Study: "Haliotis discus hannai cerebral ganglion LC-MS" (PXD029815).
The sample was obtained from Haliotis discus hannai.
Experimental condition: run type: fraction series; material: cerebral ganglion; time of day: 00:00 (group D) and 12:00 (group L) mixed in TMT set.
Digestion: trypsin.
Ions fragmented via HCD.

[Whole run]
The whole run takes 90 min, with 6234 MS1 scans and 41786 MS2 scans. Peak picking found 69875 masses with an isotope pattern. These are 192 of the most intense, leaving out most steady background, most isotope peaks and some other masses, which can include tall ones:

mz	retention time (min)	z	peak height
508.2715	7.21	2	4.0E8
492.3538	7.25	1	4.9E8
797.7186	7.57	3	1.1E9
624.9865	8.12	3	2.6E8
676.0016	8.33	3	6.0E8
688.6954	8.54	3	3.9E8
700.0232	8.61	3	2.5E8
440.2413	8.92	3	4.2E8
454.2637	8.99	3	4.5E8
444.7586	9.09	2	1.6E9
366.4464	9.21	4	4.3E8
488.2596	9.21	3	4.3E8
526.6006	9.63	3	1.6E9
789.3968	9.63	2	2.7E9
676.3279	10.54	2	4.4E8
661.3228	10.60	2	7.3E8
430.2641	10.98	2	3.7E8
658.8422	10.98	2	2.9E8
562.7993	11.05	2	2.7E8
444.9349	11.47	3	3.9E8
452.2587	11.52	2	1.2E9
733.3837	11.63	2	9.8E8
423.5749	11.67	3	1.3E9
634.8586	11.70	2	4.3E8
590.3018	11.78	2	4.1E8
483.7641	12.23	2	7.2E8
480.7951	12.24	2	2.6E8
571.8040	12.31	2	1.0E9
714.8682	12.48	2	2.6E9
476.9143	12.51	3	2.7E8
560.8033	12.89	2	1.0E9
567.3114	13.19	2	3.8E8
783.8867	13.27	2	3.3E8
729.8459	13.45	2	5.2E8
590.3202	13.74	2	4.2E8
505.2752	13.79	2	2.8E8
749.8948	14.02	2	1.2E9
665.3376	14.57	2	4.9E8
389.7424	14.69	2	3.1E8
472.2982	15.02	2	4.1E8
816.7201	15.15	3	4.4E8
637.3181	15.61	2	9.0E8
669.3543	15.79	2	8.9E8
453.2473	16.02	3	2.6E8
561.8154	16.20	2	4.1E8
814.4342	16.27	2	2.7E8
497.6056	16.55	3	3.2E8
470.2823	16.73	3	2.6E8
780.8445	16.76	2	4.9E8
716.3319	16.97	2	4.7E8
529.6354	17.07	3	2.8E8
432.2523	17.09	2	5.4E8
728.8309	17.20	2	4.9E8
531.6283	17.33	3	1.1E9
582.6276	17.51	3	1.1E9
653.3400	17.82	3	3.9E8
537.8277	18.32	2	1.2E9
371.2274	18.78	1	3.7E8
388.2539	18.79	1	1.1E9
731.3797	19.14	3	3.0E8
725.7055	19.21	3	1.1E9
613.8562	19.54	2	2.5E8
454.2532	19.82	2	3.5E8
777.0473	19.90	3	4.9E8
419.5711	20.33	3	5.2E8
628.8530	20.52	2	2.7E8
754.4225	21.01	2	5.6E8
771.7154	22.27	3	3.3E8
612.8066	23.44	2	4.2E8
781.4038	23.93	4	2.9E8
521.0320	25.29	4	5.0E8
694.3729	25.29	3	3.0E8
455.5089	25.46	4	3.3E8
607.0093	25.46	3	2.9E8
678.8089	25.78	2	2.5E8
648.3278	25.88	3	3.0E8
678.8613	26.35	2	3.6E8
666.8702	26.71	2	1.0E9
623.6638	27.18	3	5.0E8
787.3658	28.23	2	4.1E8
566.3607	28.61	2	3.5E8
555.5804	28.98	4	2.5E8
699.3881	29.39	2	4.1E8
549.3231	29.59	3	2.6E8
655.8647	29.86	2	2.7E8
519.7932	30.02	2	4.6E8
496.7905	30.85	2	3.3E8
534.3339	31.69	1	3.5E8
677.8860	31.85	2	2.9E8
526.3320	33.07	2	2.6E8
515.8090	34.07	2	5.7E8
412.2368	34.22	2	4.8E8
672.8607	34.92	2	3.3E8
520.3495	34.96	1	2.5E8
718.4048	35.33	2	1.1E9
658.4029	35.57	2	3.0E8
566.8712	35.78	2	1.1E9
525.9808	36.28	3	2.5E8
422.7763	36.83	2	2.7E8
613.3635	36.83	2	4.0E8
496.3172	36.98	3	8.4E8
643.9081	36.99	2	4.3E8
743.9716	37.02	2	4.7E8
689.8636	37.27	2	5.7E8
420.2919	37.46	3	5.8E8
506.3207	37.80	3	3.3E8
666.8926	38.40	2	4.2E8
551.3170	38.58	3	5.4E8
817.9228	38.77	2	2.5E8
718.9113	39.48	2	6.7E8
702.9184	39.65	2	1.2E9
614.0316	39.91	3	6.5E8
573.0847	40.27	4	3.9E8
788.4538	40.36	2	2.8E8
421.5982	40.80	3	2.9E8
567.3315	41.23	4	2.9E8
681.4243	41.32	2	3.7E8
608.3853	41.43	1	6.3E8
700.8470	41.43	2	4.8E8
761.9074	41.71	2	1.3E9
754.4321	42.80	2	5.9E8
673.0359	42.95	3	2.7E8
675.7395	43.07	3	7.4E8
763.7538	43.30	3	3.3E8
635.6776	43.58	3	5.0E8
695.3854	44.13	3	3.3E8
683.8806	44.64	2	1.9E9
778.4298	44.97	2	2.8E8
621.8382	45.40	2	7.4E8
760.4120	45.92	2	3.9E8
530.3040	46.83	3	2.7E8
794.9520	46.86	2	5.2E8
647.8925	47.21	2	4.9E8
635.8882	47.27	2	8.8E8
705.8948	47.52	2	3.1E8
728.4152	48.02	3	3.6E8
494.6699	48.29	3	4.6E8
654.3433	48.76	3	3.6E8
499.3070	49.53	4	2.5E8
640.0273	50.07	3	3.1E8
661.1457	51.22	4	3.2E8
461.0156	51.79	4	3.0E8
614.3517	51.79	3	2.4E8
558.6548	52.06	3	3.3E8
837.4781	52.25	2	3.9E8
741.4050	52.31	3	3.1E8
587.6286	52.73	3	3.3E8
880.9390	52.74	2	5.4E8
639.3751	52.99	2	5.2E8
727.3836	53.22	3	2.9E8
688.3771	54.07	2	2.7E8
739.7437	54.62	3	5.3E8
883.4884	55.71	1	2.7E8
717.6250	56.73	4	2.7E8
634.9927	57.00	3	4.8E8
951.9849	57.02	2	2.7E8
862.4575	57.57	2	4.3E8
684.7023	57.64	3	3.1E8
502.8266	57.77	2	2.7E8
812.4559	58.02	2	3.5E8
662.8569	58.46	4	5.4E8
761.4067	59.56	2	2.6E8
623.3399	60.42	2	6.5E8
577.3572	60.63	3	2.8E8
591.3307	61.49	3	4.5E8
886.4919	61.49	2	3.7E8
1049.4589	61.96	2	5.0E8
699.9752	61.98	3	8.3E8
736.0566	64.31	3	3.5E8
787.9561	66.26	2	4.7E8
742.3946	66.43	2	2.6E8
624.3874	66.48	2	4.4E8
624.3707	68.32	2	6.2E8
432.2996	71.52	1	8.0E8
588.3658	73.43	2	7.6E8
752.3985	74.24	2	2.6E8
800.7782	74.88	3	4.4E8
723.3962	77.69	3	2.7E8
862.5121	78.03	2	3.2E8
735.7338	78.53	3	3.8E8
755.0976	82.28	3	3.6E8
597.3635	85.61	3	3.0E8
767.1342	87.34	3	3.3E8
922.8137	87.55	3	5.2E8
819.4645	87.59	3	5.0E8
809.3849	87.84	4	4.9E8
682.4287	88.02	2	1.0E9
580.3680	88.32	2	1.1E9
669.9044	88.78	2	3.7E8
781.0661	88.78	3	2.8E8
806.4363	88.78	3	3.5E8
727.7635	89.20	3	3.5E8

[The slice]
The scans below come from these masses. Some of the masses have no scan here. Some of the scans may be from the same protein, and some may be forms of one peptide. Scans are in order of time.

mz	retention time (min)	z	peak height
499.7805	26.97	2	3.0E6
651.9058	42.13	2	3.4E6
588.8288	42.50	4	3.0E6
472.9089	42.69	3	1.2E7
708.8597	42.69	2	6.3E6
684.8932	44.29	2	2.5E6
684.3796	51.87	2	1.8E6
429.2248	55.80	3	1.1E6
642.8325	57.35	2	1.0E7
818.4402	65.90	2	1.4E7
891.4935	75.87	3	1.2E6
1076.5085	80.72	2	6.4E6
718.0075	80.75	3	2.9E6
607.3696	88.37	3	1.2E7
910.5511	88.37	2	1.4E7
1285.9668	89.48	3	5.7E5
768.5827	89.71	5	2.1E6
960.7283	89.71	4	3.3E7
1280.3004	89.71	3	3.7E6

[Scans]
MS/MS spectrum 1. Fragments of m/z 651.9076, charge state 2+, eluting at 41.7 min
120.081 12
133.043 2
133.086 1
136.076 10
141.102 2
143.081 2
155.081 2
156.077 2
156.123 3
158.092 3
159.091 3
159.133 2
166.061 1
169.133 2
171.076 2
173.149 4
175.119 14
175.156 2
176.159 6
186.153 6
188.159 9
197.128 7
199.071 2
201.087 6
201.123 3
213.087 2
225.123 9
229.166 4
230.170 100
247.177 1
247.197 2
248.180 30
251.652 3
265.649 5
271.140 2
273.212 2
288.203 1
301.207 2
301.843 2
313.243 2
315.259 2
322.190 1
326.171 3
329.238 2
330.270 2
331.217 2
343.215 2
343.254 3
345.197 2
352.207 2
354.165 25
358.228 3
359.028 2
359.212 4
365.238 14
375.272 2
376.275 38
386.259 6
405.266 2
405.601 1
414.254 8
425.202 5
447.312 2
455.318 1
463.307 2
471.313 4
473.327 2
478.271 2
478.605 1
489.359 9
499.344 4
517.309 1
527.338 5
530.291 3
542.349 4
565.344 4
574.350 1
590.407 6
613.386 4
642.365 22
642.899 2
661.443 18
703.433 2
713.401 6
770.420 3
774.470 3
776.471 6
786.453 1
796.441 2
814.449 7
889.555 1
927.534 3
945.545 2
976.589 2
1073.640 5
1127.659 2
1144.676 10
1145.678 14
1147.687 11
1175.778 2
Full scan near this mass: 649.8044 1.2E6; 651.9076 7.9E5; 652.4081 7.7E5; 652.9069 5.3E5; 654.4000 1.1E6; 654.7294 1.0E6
Peptide: [TMT6plex]-PSLDATLK[TMT6plex], probability 99%
Fragment matches:
230.170	tag ion
376.275	y1+
386.259	a2+
414.254	b2+
489.359	y2+
499.344	a3+
527.338	b3+
590.407	y3+
642.365	b4+
642.899	p-H2O++
661.443	y4+
713.401	b5+
776.471	y5+
786.453	a6+
796.441	b6-H2O+
814.449	b6+
889.555	y6+
927.534	b7+
976.589	y7+

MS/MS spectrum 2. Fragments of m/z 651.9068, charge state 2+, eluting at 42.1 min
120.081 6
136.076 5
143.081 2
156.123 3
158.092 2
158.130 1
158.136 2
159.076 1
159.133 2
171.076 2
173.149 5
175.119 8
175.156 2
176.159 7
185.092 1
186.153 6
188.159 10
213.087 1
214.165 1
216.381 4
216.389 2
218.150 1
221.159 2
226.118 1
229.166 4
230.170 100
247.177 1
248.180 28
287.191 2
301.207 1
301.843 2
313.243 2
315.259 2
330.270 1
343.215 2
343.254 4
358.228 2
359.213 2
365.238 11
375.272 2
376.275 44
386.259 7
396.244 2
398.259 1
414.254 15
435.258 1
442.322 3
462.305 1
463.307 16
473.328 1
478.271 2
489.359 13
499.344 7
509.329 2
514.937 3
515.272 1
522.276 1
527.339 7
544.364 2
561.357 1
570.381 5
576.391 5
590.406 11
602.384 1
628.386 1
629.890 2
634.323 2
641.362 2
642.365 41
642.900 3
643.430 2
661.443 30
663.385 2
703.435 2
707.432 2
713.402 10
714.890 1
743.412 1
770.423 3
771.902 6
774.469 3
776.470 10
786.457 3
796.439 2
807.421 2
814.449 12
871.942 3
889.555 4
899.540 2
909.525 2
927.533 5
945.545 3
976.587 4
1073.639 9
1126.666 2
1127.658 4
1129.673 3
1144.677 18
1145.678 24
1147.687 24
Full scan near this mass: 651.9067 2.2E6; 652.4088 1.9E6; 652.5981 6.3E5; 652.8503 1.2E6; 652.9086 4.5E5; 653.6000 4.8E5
Same precursor as scan 1 and at about the same time. Recurring here: scan 1's b7+, y1+, y2+, y3+, y4+, y5+, y6+ and y7+.
Peptide: [TMT6plex]-PSLDATLK[TMT6plex], probability 99%
Fragment matches:
230.170	tag ion
376.275	y1+
386.259	a2+
396.244	b2-H2O+
414.254	b2+
489.359	y2+
499.344	a3+
509.329	b3-H2O+
527.339	b3+
590.406	y3+
642.365	b4+
642.900	p-H2O++
643.430	y4-H2O+
661.443	y4+
713.402	b5+
776.470	y5+
786.457	a6+
796.439	b6-H2O+
814.449	b6+
889.555	y6+
899.540	a7+
909.525	b7-H2O+
927.533	b7+
976.587	y7+

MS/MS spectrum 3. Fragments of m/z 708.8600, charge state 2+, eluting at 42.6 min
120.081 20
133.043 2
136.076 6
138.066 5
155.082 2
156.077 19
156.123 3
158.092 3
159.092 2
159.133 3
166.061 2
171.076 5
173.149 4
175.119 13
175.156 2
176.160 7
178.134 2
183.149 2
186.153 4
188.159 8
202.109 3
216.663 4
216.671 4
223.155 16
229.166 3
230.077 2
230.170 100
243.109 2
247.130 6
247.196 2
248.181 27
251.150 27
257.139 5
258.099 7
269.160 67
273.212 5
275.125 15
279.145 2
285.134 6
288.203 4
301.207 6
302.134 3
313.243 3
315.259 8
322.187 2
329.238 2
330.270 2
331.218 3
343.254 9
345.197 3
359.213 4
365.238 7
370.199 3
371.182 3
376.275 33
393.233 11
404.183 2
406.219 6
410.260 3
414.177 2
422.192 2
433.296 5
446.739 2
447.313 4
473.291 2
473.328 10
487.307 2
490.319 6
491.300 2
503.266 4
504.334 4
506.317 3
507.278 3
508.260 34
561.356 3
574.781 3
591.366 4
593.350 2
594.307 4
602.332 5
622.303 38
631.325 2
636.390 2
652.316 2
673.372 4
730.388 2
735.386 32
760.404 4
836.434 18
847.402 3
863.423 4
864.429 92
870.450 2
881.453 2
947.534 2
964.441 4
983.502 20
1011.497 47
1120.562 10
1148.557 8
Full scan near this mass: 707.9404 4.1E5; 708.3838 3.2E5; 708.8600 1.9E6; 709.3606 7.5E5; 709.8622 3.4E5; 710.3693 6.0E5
Peptide: [TMT6plex]-YDNLEFHHL, probability 99%
Fragment matches:
120.081	Imm-F
136.076	Imm-Y
230.077	int(DN)
230.170	tag ion
247.130	int(HH-CO)
251.150	y2-H2O+
257.139	int(FH-CO)
269.160	y2+
275.125	int(HH)
285.134	int(FH)
365.238	a1+
393.233	b1+
406.219	y3+
414.177	int(EFH)
422.192	int(FHH)
508.260	b2+
574.781	b7++
594.307	a3+
622.303	b3+
735.386	b4+
836.434	a5+
847.402	b5-NH3+
864.429	b5+
983.502	a6+
1011.497	b6+
1120.562	a7+
1148.557	b7+

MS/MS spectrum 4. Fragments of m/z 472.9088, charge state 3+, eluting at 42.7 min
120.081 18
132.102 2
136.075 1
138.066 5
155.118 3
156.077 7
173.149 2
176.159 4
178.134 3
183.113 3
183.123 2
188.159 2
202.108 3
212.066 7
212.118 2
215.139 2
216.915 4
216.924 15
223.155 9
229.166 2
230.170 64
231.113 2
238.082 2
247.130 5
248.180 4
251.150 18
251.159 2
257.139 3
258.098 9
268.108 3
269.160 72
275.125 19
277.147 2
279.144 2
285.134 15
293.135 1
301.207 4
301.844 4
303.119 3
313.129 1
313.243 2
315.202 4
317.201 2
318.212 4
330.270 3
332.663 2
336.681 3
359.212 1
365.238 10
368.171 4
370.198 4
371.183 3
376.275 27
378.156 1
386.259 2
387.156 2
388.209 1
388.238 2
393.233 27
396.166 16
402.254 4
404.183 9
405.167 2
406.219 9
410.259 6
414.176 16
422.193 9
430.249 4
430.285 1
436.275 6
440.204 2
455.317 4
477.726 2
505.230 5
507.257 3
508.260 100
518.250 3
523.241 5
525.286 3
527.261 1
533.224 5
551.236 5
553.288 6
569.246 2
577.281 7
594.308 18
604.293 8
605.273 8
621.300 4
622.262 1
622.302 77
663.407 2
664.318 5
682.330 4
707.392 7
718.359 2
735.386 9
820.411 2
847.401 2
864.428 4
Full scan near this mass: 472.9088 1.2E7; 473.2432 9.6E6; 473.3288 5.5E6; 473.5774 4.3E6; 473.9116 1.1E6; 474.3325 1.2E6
Same neutral mass as scan 3, in a different charge state and at about the same time. Shared peaks include scan 3's b1+, b2+, b3+, b4+, b5+, y2+ and y3+.
Peptide: [TMT6plex]-YDNLEFHHL, probability 99%
Fragment matches:
120.081	Imm-F
132.102	y1+
136.075	Imm-Y
230.170	tag ion
247.130	int(HH-CO)
251.150	y2-H2O+
257.139	int(FH-CO)
269.160	y2+
275.125	int(HH)
277.147	y4++
285.134	int(FH)
332.663	y5-H2O++
365.238	a1+
388.209	y3-H2O+
393.233	b1+
396.166	int(EFH-H2O)
406.219	y3+
414.176	int(EFH)
422.193	int(FHH)
508.260	b2+
527.261	int(LEFH)
551.236	int(EFHH)
553.288	y4+
594.308	a3+
604.293	b3-H2O+
605.273	b3-NH3+
622.302	b3+
664.318	y5-H2O+
682.330	y5+
707.392	a4+
718.359	b4-NH3+
735.386	b4+
847.401	b5-NH3+
864.428	b5+

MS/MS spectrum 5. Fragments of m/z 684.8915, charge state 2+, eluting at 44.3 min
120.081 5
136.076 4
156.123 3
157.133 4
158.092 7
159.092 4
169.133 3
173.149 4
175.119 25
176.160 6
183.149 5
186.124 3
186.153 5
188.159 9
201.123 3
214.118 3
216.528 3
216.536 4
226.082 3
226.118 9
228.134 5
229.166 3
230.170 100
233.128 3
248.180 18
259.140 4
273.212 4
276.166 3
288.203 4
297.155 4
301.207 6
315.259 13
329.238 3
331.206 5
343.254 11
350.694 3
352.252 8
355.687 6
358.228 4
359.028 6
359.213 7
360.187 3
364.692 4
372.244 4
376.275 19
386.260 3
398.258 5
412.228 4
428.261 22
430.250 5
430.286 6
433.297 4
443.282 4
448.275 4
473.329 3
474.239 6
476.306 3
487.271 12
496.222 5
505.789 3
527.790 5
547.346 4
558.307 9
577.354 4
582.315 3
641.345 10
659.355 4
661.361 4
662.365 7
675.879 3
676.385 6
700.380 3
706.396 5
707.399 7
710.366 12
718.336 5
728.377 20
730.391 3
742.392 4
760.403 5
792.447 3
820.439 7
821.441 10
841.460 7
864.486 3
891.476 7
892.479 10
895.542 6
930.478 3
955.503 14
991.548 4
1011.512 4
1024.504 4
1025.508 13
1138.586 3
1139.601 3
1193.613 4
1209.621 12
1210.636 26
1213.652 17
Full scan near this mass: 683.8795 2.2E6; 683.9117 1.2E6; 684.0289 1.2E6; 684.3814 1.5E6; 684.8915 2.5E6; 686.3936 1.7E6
Peptide: [TMT6plex]-ISFENAVTTR at M+2, probability 85%
Fragment matches:
120.081	Imm-F
158.092	y1-NH3+
175.119	y1+
230.170	tag ion
259.140	y2-NH3+
276.166	y2+
315.259	a1+
343.254	b1+
360.187	y3-NH3+
430.286	b2+
577.354	b3+
661.361	y6+
662.365	y6+ iso1
706.396	b4+
707.399	b4+ iso1
792.447	a5+
820.439	b5+
821.441	b5+ iso1
891.476	b6+
892.479	b6+ iso1
1024.504	y9+
1025.508	y9+ iso1

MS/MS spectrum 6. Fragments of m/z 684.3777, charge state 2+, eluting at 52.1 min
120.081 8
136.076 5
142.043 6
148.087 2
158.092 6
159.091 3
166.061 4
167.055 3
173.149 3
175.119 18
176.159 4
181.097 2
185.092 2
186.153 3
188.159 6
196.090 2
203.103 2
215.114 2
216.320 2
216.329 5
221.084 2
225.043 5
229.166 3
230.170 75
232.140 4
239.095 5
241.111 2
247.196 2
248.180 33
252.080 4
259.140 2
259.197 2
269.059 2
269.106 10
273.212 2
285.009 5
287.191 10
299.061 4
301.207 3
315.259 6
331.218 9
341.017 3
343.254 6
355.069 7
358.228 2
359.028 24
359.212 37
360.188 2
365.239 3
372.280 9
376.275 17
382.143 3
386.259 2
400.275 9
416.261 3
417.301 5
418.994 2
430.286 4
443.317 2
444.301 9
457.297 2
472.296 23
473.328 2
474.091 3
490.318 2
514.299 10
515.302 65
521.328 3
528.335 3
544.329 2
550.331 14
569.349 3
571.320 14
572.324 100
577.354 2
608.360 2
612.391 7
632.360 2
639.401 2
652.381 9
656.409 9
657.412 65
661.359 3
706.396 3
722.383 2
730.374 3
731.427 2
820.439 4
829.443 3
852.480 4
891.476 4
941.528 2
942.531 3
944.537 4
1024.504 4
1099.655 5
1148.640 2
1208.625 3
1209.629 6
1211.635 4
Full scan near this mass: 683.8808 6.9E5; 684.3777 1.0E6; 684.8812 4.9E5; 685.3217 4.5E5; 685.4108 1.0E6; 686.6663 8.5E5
Peptide: [TMT6plex]-ISFENAVTTR at M+1, probability 70%
Fragment matches:
120.081	Imm-F
158.092	y1-NH3+
175.119	y1+
230.170	tag ion
259.140	y2-NH3+
315.259	a1+
343.254	b1+
360.188	y3-NH3+
430.286	b2+
577.354	b3+
661.359	y6+
706.396	b4+
820.439	b5+
891.476	b6+
1024.504	y9+

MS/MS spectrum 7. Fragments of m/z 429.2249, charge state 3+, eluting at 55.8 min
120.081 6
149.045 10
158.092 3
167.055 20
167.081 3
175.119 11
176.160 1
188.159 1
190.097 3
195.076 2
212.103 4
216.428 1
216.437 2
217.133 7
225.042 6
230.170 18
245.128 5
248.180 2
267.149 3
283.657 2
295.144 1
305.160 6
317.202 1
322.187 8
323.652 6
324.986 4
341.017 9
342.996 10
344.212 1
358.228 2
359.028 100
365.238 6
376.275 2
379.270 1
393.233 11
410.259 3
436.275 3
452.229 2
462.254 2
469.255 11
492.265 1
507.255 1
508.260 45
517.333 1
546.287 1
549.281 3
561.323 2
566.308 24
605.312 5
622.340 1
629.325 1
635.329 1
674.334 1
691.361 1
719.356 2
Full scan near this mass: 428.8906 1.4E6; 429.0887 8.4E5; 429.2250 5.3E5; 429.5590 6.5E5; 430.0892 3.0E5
Peptide: [TMT6plex]-YDPNPFFR at M+1, probability 99%
Fragment matches:
120.081	Imm-F
158.092	y1-NH3+
175.119	y1+
230.170	tag ion
283.657	y4++
305.160	y2-NH3+
322.187	y2+
365.238	a1+
393.233	b1+
452.229	y3-NH3+
469.255	y3+
508.260	b2+
549.281	y4-NH3+
566.308	y4+
605.312	b3+
691.361	a4+
719.356	b4+

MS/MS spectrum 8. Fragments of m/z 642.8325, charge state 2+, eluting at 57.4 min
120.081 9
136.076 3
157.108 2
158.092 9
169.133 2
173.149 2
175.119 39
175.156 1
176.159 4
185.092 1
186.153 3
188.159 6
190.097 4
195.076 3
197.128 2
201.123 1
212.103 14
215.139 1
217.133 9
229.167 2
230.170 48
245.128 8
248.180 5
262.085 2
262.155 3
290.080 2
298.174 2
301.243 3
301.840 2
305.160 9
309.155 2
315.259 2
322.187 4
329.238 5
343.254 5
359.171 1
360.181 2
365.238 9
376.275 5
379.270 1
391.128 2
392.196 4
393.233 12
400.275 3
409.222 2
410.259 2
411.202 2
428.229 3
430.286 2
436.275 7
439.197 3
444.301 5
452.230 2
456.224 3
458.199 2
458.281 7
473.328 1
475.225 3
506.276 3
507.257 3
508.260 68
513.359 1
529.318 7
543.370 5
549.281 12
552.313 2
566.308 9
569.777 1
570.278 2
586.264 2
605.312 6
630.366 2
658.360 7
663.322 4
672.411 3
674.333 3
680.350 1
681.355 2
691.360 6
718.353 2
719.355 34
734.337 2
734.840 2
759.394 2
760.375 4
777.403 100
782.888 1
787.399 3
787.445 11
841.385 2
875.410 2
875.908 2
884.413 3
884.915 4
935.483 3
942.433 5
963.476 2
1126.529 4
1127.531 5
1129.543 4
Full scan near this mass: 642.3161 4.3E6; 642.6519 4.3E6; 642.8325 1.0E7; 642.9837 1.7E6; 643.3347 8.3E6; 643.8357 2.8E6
Peptide: [TMT6plex]-YDPNPFFR, probability 90%
Fragment matches:
120.081	Imm-F
136.076	Imm-Y
157.108	y1-H2O+
158.092	y1-NH3+
175.119	y1+
212.103	int(PN)
217.133	int(PF-CO)
230.170	tag ion
245.128	int(PF)
305.160	y2-NH3+
309.155	int(PNP)
322.187	y2+
359.171	int(NPF)
365.238	a1+
392.196	int(PFF)
393.233	b1+
452.230	y3-NH3+
456.224	int(PNPF)
508.260	b2+
549.281	y4-NH3+
566.308	y4+
605.312	b3+
663.322	y5-NH3+
680.350	y5+
691.360	a4+
719.355	b4+
760.375	y6-NH3+
777.403	y6+
875.410	y7-NH3+
935.483	a6+
963.476	b6+

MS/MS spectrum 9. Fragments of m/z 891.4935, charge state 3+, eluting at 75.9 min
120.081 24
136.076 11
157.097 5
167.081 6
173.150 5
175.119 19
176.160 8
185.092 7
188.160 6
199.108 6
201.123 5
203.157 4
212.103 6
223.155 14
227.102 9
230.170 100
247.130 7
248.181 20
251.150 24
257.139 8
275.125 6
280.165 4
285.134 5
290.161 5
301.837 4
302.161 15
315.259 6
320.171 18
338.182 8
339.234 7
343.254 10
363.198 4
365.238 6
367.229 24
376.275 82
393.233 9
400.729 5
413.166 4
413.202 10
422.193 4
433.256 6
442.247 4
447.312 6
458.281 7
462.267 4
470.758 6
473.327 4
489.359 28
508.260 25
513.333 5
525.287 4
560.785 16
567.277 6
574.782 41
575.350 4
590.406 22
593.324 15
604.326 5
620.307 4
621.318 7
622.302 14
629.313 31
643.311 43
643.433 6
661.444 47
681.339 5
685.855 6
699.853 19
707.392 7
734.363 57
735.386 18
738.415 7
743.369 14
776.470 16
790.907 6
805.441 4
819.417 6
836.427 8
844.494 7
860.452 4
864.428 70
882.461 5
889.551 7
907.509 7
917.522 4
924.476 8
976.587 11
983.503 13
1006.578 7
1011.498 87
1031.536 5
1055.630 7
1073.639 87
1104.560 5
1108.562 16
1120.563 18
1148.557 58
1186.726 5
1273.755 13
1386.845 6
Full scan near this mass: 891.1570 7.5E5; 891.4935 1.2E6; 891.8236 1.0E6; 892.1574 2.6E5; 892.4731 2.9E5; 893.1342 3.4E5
Peptide: [TMT6plex]-YDNLEFHHLSIPSLDATLK[TMT6plex] at M+1, probability 99%
Fragment matches:
120.081	Imm-F
136.076	Imm-Y
157.097	int(PS-CO)
167.081	int(PS-H2O)
185.092	int(PS)
201.123	int(LS)
223.155	int(HL-CO)
230.170	tag ion
247.130	int(HH-CO)
251.150	int(HL)
257.139	int(FH-CO)
275.125	int(HH)
285.134	int(FH)
320.171	int(HLS-H2O)
338.182	int(HLS)
365.238	a1+
376.275	y1+
393.233	b1+
413.202	int(PSLD)
422.193	int(FHH)
489.359	y2+
508.260	b2+
574.782	b7++
590.406	y3+
622.302	b3+
643.311	b8++
643.433	y4-H2O+
661.444	y4+
699.853	b9++
707.392	a4+
734.363	b10-H2O++
735.386	b4+
743.369	b10++
776.470	y5+
790.907	b11-H2O++
864.428	b5+
889.551	y6+
976.587	y7+
983.503	a6+
1011.498	b6+
1055.630	y8-H2O+
1073.639	y8+
1120.563	a7+
1148.557	b7+
1186.726	y9+
1273.755	y10+
1386.845	y11+

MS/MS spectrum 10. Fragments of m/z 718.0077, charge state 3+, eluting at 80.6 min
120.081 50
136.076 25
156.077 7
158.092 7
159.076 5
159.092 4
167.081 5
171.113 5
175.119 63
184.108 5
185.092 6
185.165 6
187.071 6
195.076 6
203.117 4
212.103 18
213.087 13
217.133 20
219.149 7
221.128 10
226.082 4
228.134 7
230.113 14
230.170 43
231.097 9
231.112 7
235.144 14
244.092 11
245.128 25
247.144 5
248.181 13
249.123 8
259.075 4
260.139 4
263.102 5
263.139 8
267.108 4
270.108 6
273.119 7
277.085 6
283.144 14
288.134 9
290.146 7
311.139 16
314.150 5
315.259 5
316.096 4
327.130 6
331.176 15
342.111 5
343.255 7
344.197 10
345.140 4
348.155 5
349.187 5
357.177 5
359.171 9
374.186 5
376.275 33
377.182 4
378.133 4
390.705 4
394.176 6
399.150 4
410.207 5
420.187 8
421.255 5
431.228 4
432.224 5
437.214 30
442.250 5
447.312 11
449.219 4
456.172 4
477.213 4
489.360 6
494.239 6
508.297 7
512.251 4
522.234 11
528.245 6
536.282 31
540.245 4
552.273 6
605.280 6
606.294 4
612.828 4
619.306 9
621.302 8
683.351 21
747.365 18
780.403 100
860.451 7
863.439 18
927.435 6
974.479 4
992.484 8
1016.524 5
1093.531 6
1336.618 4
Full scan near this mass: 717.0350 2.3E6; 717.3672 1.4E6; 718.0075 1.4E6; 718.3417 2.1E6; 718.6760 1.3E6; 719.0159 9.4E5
Peptide: AGTFYVLGGETEM[Oxidation]PFVFDR, probability 99%
Fragment matches:
120.081	Imm-F
136.076	Imm-Y
158.092	y1-NH3+
159.076	int(GT)
171.113	int(LG)
175.119	y1+
187.071	int(GE)
212.103	b3-H2O+
213.087	int(ET-H2O)
217.133	int(PF-CO)
219.149	int(FV-CO)
221.128	int(TF-CO)
226.082	int(GGE-H2O)
228.134	int(LGG)
230.113	b3+
231.097	int(ET)
231.112	int(TF-H2O)
235.144	int(YV-CO)
244.092	int(GGE)
245.128	int(PF)
247.144	int(FV)
249.123	int(TF)
259.075	int(EM[Oxidation]-H2O)
263.102	int(FD)
263.139	int(YV)
273.119	y2-NH3+
277.085	int(EM[Oxidation])
283.144	int(FY-CO)
290.146	y2+
311.139	int(FY)
344.197	int(PFV)
345.140	int(GGET)
349.187	a4+
357.177	int(LGGE)
359.171	b4-H2O+
377.182	b4+
378.133	int(TEM[Oxidation])
390.705	y6++
410.207	int(FYV)
420.187	y3-NH3+
437.214	y3+
512.251	a5+
522.234	b5-H2O+
536.282	y4+
540.245	b5+
606.294	int(PFVFD)
621.302	b6-H2O+
683.351	y5+
780.403	y6+
863.439	y7-CH4SO+
927.435	y7+
992.484	y8-CH4SO+
1093.531	y9-CH4SO+
1336.618	y12-CH4SO+

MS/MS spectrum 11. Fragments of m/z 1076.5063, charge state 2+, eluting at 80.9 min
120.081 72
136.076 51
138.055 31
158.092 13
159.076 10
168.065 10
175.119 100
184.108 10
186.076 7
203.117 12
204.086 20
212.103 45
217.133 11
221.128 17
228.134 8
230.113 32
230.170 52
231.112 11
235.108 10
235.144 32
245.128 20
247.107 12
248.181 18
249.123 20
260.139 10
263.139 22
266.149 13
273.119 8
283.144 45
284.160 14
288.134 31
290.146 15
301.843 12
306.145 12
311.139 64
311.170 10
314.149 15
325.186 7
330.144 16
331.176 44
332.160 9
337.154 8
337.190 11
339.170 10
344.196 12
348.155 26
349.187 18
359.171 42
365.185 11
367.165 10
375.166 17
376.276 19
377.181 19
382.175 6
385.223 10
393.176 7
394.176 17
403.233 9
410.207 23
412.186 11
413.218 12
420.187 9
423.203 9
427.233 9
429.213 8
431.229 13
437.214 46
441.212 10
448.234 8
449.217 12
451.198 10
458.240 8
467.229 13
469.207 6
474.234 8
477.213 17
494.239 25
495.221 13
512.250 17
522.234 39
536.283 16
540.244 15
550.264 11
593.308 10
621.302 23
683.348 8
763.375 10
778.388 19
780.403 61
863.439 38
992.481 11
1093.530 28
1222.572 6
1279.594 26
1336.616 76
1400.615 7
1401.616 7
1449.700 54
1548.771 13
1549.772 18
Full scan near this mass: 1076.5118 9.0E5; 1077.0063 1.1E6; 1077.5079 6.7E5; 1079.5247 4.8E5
Same neutral mass as scan 10, in a different charge state and at about the same time. Shared peaks include that scan's b4+, b5+, y1+, y2+, y3+, y4+, y5+ and y6+.
Peptide: AGTFYVLGGETEM[Oxidation]PFVFDR, probability 99%
Fragment matches:
120.081	Imm-F
136.076	Imm-Y
158.092	y1-NH3+
175.119	y1+
212.103	b3-H2O+
228.134	int(LGG)
230.113	b3+
273.119	y2-NH3+
288.134	int(GTF-H2O)
290.146	y2+
306.145	int(GTF)
344.196	int(PFV)
349.187	a4+
359.171	b4-H2O+
377.181	b4+
394.176	int(TFY-H2O)
410.207	int(FYV)
412.186	int(TFY)
420.187	y3-NH3+
437.214	y3+
469.207	int(GTFY)
512.250	a5+
522.234	b5-H2O+
536.283	y4+
540.244	b5+
621.302	b6-H2O+
683.348	y5+
763.375	y6-NH3+
780.403	y6+
863.439	y7-CH4SO+
992.481	y8-CH4SO+
1093.530	y9-CH4SO+
1222.572	y10-CH4SO+
1279.594	y11-CH4SO+
1336.616	y12-CH4SO+
1400.615	y12+
1401.616	y12+ iso1
1449.700	y13-CH4SO+
1548.771	y14-CH4SO+
1549.772	y14-CH4SO+ iso1

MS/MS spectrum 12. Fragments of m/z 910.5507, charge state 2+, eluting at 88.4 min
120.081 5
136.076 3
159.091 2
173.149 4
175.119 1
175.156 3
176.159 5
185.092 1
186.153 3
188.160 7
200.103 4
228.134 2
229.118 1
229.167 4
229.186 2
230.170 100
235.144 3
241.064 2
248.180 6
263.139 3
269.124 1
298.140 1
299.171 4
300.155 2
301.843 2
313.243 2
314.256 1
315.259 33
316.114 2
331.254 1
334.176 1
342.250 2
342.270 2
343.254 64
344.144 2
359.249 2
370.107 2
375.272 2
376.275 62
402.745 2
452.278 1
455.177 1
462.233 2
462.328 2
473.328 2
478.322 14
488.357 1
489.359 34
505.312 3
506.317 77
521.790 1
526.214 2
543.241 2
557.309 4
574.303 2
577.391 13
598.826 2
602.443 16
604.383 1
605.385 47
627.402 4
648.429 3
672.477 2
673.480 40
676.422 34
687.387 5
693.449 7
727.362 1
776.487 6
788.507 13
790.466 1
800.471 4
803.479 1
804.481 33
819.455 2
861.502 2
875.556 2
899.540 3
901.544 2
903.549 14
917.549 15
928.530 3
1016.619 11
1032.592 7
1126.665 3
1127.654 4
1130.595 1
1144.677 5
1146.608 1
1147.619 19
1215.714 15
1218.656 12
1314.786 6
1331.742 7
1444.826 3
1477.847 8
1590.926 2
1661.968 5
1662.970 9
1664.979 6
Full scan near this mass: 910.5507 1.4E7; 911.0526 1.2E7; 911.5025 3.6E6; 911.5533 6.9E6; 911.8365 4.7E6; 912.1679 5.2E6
Peptide: [TMT6plex]-LYVAQVEN[Deamidated]ALLK[TMT6plex], probability 99%
Fragment matches:
136.076	Imm-Y
200.103	int(AQ)
228.134	int(QV)
229.118	int(VE)
230.170	tag ion
235.144	int(YV-CO)
263.139	int(YV)
299.171	int(VAQ)
300.155	int(N[Deamidated]AL)
315.259	a1+
316.114	int(EN[Deamidated]A)
334.176	int(YVA)
343.254	b1+
344.144	int(VEN[Deamidated])
359.249	y1-NH3+
376.275	y1+
462.233	int(YVAQ)
478.322	a2+
489.359	y2+
506.317	b2+
577.391	a3+
602.443	y3+
605.385	b3+
648.429	a4+
673.480	y4+
676.422	b4+
776.487	a5+
788.507	y5+
804.481	b5+
875.556	a6+
899.540	y6-H2O+
901.544	p-H2O++
903.549	b6+
917.549	y6+
1016.619	y7+
1032.592	b7+
1126.665	y8-H2O+
1127.654	y8-NH3+
1130.595	b8-NH3+
1144.677	y8+
1147.619	b8+
1215.714	y9+
1218.656	b9+
1314.786	y10+
1331.742	b10+
1444.826	b11+
1477.847	y11+

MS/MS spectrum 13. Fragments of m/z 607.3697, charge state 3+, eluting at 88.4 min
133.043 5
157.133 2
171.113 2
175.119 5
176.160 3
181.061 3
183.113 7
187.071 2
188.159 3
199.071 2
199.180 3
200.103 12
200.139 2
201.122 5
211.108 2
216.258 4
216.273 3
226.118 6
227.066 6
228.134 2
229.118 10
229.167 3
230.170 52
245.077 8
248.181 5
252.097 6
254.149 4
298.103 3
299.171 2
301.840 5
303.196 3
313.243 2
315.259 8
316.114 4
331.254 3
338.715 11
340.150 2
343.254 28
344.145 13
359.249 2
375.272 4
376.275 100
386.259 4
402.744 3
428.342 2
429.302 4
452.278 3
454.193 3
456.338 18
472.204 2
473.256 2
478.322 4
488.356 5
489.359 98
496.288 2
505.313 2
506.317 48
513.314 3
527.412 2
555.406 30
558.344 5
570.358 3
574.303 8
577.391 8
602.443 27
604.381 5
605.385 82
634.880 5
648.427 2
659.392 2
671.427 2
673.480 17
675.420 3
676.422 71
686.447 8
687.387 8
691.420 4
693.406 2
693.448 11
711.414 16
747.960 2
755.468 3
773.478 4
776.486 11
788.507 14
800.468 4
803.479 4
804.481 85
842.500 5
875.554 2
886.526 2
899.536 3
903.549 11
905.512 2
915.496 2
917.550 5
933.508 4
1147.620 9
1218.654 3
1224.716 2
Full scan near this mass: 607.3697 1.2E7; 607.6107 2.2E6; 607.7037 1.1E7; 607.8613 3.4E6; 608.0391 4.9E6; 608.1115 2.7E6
Same neutral mass as scan 12, at another charge and at about the same time. Shared peaks include that scan's b8+, b9+, y1+, y2+, y3+, y4+, y5+ and y6+.
Peptide: [TMT6plex]-LYVAQVEN[Deamidated]ALLK[TMT6plex], probability 99%
Fragment matches:
171.113	int(VA)
187.071	int(N[Deamidated]A)
200.103	int(AQ)
200.139	int(QV-CO)
201.122	int(VE-CO)
211.108	int(VE-H2O)
227.066	int(EN[Deamidated]-H2O)
228.134	int(QV)
229.118	int(VE)
230.170	tag ion
245.077	int(EN[Deamidated])
298.103	int(EN[Deamidated]A-H2O)
299.171	int(VAQ)
315.259	a1+
316.114	int(EN[Deamidated]A)
343.254	b1+
344.145	int(VEN[Deamidated])
359.249	y1-NH3+
376.275	y1+
472.204	int(QVEN[Deamidated])
478.322	a2+
489.359	y2+
506.317	b2+
577.391	a3+
602.443	y3+
605.385	b3+
648.427	a4+
673.480	y4+
676.422	b4+
776.486	a5+
788.507	y5+
804.481	b5+
875.554	a6+
886.526	b6-NH3+
899.536	y6-H2O+
903.549	b6+
917.550	y6+
1147.620	b8+
1218.654	b9+

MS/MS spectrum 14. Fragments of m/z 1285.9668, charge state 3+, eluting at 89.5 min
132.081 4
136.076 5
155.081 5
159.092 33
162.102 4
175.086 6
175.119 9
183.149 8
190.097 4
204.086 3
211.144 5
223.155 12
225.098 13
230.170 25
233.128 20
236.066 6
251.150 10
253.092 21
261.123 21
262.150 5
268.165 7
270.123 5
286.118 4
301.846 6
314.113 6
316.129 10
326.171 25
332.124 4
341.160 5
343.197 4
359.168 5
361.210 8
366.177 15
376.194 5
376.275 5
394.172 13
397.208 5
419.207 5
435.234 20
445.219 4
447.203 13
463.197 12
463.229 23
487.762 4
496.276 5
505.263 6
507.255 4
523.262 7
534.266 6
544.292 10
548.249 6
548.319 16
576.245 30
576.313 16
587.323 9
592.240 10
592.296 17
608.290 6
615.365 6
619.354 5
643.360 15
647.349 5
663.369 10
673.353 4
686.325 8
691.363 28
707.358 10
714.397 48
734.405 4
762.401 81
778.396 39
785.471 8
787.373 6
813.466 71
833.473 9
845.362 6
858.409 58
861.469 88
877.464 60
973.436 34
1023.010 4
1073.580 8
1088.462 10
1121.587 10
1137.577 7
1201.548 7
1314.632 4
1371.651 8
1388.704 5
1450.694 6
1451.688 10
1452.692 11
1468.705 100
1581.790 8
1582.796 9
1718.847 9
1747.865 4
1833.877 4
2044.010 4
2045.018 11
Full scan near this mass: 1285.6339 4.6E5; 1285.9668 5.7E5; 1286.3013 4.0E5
Peptide: [TMT6plex]-MGSSVAVP[Oxidation]YWEWTAPIDHLPGLIDDATYFNSR at M+2, probability 98%
Fragment matches:
136.076	Imm-Y
155.081	int(PG)
159.092	Imm-W
175.119	y1+
183.149	int(PI-CO)
211.144	int(PI)
223.155	int(HL-CO)
225.098	int(DH-CO)
230.170	tag ion
251.150	int(HL)
253.092	int(DH)
262.150	y2+
268.165	int(LPG)
316.129	int(WE)
326.171	int(PID)
359.168	y3-NH3+
361.210	b1+
366.177	int(IDH)
376.194	y3+
397.208	int(APID)
463.197	int(P[Oxidation]YW)
463.229	int(PIDH)
496.276	int(PGLID)
505.263	b3+
523.262	y4+
576.313	int(PIDHL)
592.240	int(P[Oxidation]YWE)
592.296	b4+
663.369	a5+
673.353	b5-H2O+
686.325	y5+
691.363	b5+
734.405	a6+
762.401	b6+
787.373	y6+
833.473	a7+
858.409	y7+
861.469	b7+
973.436	y8+
1088.462	y9+
1137.577	b9+
1201.548	y10+
1314.632	y11+
1371.651	y12+
1450.694	y13-H2O+
1451.688	y13-NH3+
1452.692	b11+
1468.705	y13+
1581.790	y14+
1582.796	y14+ iso1
1718.847	y15+
1833.877	y16+
2044.010	y18+
2045.018	y18+ iso1

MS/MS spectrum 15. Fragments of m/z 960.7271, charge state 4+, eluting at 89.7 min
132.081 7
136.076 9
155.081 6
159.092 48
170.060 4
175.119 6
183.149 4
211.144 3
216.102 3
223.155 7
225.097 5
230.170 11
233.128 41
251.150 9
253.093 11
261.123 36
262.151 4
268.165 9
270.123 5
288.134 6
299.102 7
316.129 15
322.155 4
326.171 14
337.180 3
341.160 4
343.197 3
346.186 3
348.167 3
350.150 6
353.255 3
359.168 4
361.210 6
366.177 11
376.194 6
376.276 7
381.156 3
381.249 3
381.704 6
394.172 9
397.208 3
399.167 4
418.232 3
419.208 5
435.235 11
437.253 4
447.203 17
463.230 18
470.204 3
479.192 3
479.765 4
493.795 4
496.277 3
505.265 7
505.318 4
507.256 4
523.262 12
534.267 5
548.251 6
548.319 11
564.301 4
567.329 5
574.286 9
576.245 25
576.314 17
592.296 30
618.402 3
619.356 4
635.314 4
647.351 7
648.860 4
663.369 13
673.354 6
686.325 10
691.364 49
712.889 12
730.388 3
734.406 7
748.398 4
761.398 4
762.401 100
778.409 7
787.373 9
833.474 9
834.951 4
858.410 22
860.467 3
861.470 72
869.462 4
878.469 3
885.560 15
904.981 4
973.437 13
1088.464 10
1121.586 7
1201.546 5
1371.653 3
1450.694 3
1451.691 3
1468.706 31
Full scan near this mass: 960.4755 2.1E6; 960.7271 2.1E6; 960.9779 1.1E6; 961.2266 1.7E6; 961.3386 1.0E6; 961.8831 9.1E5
Peptide: [TMT6plex]-MGSSVAVPYWEWTAPIDHLPGLIDDATYFNSR at M+2, probability 99%
Fragment matches:
136.076	Imm-Y
155.081	int(PG)
159.092	Imm-W
175.119	y1+
183.149	int(PI-CO)
211.144	int(PI)
223.155	int(HL-CO)
225.097	int(DH-CO)
230.170	tag ion
233.128	int(PY-CO)
251.150	int(HL)
253.093	int(DH)
261.123	int(PY)
262.151	y2+
268.165	int(AVP)
270.123	int(WT-H2O)
288.134	int(WT)
316.129	int(WE)
322.155	int(YW-CO)
326.171	int(PID)
350.150	int(YW)
359.168	y3-NH3+
361.210	b1+
366.177	int(IDH)
376.194	y3+
381.249	int(LPGL)
397.208	int(APID)
418.232	b2+
447.203	int(PYW)
463.230	int(PIDH)
479.192	int(YWE)
496.277	int(PGLID)
505.265	b3+
523.262	y4+
564.301	a4+
574.286	b4-H2O+
576.245	int(PYWE)
576.314	int(PIDHL)
592.296	b4+
663.369	a5+
673.354	b5-H2O+
686.325	y5+
691.364	b5+
734.406	a6+
762.401	b6+
787.373	y6+
833.474	a7+
858.410	y7+
861.470	b7+
973.437	y8+
1088.464	y9+
1121.586	b9+
1201.546	y10+
1371.653	y12+
1450.694	y13-H2O+
1451.691	y13-NH3+
1468.706	y13+

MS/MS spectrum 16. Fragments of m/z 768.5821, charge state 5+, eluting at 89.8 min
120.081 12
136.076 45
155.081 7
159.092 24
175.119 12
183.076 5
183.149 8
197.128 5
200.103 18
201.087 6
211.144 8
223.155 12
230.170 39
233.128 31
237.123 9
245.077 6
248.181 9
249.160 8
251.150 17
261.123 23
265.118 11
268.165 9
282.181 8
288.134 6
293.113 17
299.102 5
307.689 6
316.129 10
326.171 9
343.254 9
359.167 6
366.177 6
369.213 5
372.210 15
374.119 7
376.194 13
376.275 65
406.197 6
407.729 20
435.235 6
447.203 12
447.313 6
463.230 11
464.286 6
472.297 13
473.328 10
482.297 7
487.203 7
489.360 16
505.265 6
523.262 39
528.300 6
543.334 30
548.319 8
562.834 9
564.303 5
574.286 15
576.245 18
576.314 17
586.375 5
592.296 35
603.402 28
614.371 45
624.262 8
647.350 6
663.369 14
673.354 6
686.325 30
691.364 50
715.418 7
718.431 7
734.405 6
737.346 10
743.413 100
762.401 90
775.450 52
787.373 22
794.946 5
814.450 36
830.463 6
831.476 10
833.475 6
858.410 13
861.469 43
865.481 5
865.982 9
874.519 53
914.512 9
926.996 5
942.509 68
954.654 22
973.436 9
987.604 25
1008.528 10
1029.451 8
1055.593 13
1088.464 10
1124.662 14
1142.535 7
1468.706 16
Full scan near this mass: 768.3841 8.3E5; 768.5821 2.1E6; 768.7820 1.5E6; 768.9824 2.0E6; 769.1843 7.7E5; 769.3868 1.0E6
Peptide: [TMT6plex]-MGSSVAVPYWEWTAPIDHLPGLIDDATYFNSR at M+1, probability 90%
Fragment matches:
120.081	Imm-F
136.076	Imm-Y
159.092	Imm-W
175.119	y1+
230.170	tag ion
268.165	int(AVP)
282.181	int(API)
326.171	int(PID)
359.167	y3-NH3+
366.177	int(IDH)
376.194	y3+
447.203	int(PYW)
463.230	int(PIDH)
505.265	b3+
523.262	y4+
564.303	a4+
574.286	b4-H2O+
576.245	int(PYWE)
576.314	int(PIDHL)
592.296	b4+
663.369	a5+
673.354	b5-H2O+
686.325	y5+
691.364	b5+
734.405	a6+
762.401	b6+
787.373	y6+
833.475	a7+
858.410	y7+
861.469	b7+
973.436	y8+
1088.464	y9+
1468.706	y13+

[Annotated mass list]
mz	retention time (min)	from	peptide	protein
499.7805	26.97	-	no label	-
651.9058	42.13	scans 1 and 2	[TMT6plex]-PSLDATLK[TMT6plex]	Hemocyanin type 1 (A0A7R6RYX0)
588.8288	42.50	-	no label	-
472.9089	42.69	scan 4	[TMT6plex]-YDNLEFHHL	Hemocyanin type 1 (A0A7R6RYX0)
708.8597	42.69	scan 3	[TMT6plex]-YDNLEFHHL	Hemocyanin type 1 (A0A7R6RYX0)
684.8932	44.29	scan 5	[TMT6plex]-ISFENAVTTR at M+2	Hemocyanin type 1 (A0A7R6RYX0)
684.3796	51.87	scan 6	[TMT6plex]-ISFENAVTTR at M+1 (uncertain)	Hemocyanin type 1 (A0A7R6RYX0), if the peptide is right
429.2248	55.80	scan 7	[TMT6plex]-YDPNPFFR at M+1	Hemocyanin type 1 (A0A7R6RYX0)
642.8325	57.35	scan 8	[TMT6plex]-YDPNPFFR	Hemocyanin type 1 (A0A7R6RYX0)
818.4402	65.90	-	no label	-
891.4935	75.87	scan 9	[TMT6plex]-YDNLEFHHLSIPSLDATLK[TMT6plex] at M+1	Hemocyanin type 1 (A0A7R6RYX0)
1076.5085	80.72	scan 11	AGTFYVLGGETEM[Oxidation]PFVFDR	Hemocyanin type 1 (A0A7R6RYX0)
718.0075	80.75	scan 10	AGTFYVLGGETEM[Oxidation]PFVFDR	Hemocyanin type 1 (A0A7R6RYX0)
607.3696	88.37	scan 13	[TMT6plex]-LYVAQVEN[Deamidated]ALLK[TMT6plex]	Hemocyanin type 1 (A0A7R6RYX0)
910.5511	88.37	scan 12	[TMT6plex]-LYVAQVEN[Deamidated]ALLK[TMT6plex]	Hemocyanin type 1 (A0A7R6RYX0)
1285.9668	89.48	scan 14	[TMT6plex]-MGSSVAVP[Oxidation]YWEWTAPIDHLPGLIDDATYFNSR at M+2	Hemocyanin type 1 (A0A7R6RYX0)
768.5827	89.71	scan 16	[TMT6plex]-MGSSVAVPYWEWTAPIDHLPGLIDDATYFNSR at M+1	Hemocyanin type 1 (A0A7R6RYX0)
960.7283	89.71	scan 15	[TMT6plex]-MGSSVAVPYWEWTAPIDHLPGLIDDATYFNSR at M+2	Hemocyanin type 1 (A0A7R6RYX0)
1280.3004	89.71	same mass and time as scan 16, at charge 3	[TMT6plex]-MGSSVAVPYWEWTAPIDHLPGLIDDATYFNSR at M+1	Hemocyanin type 1 (A0A7R6RYX0)

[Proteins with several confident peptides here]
- Scans 1, 2, 3, 4, 5, 7, 8, 9, 10, 11, 12, 13, 14, 15 and 16: 8 peptides of Hemocyanin type 1 (A0A7R6RYX0, Haliotis discus). These scans cover residues 1339-1382, 1386-1393, 1396-1405, 1541-1559 and 1601-1619 of its 3420 residues. Scan 6 may belong here too.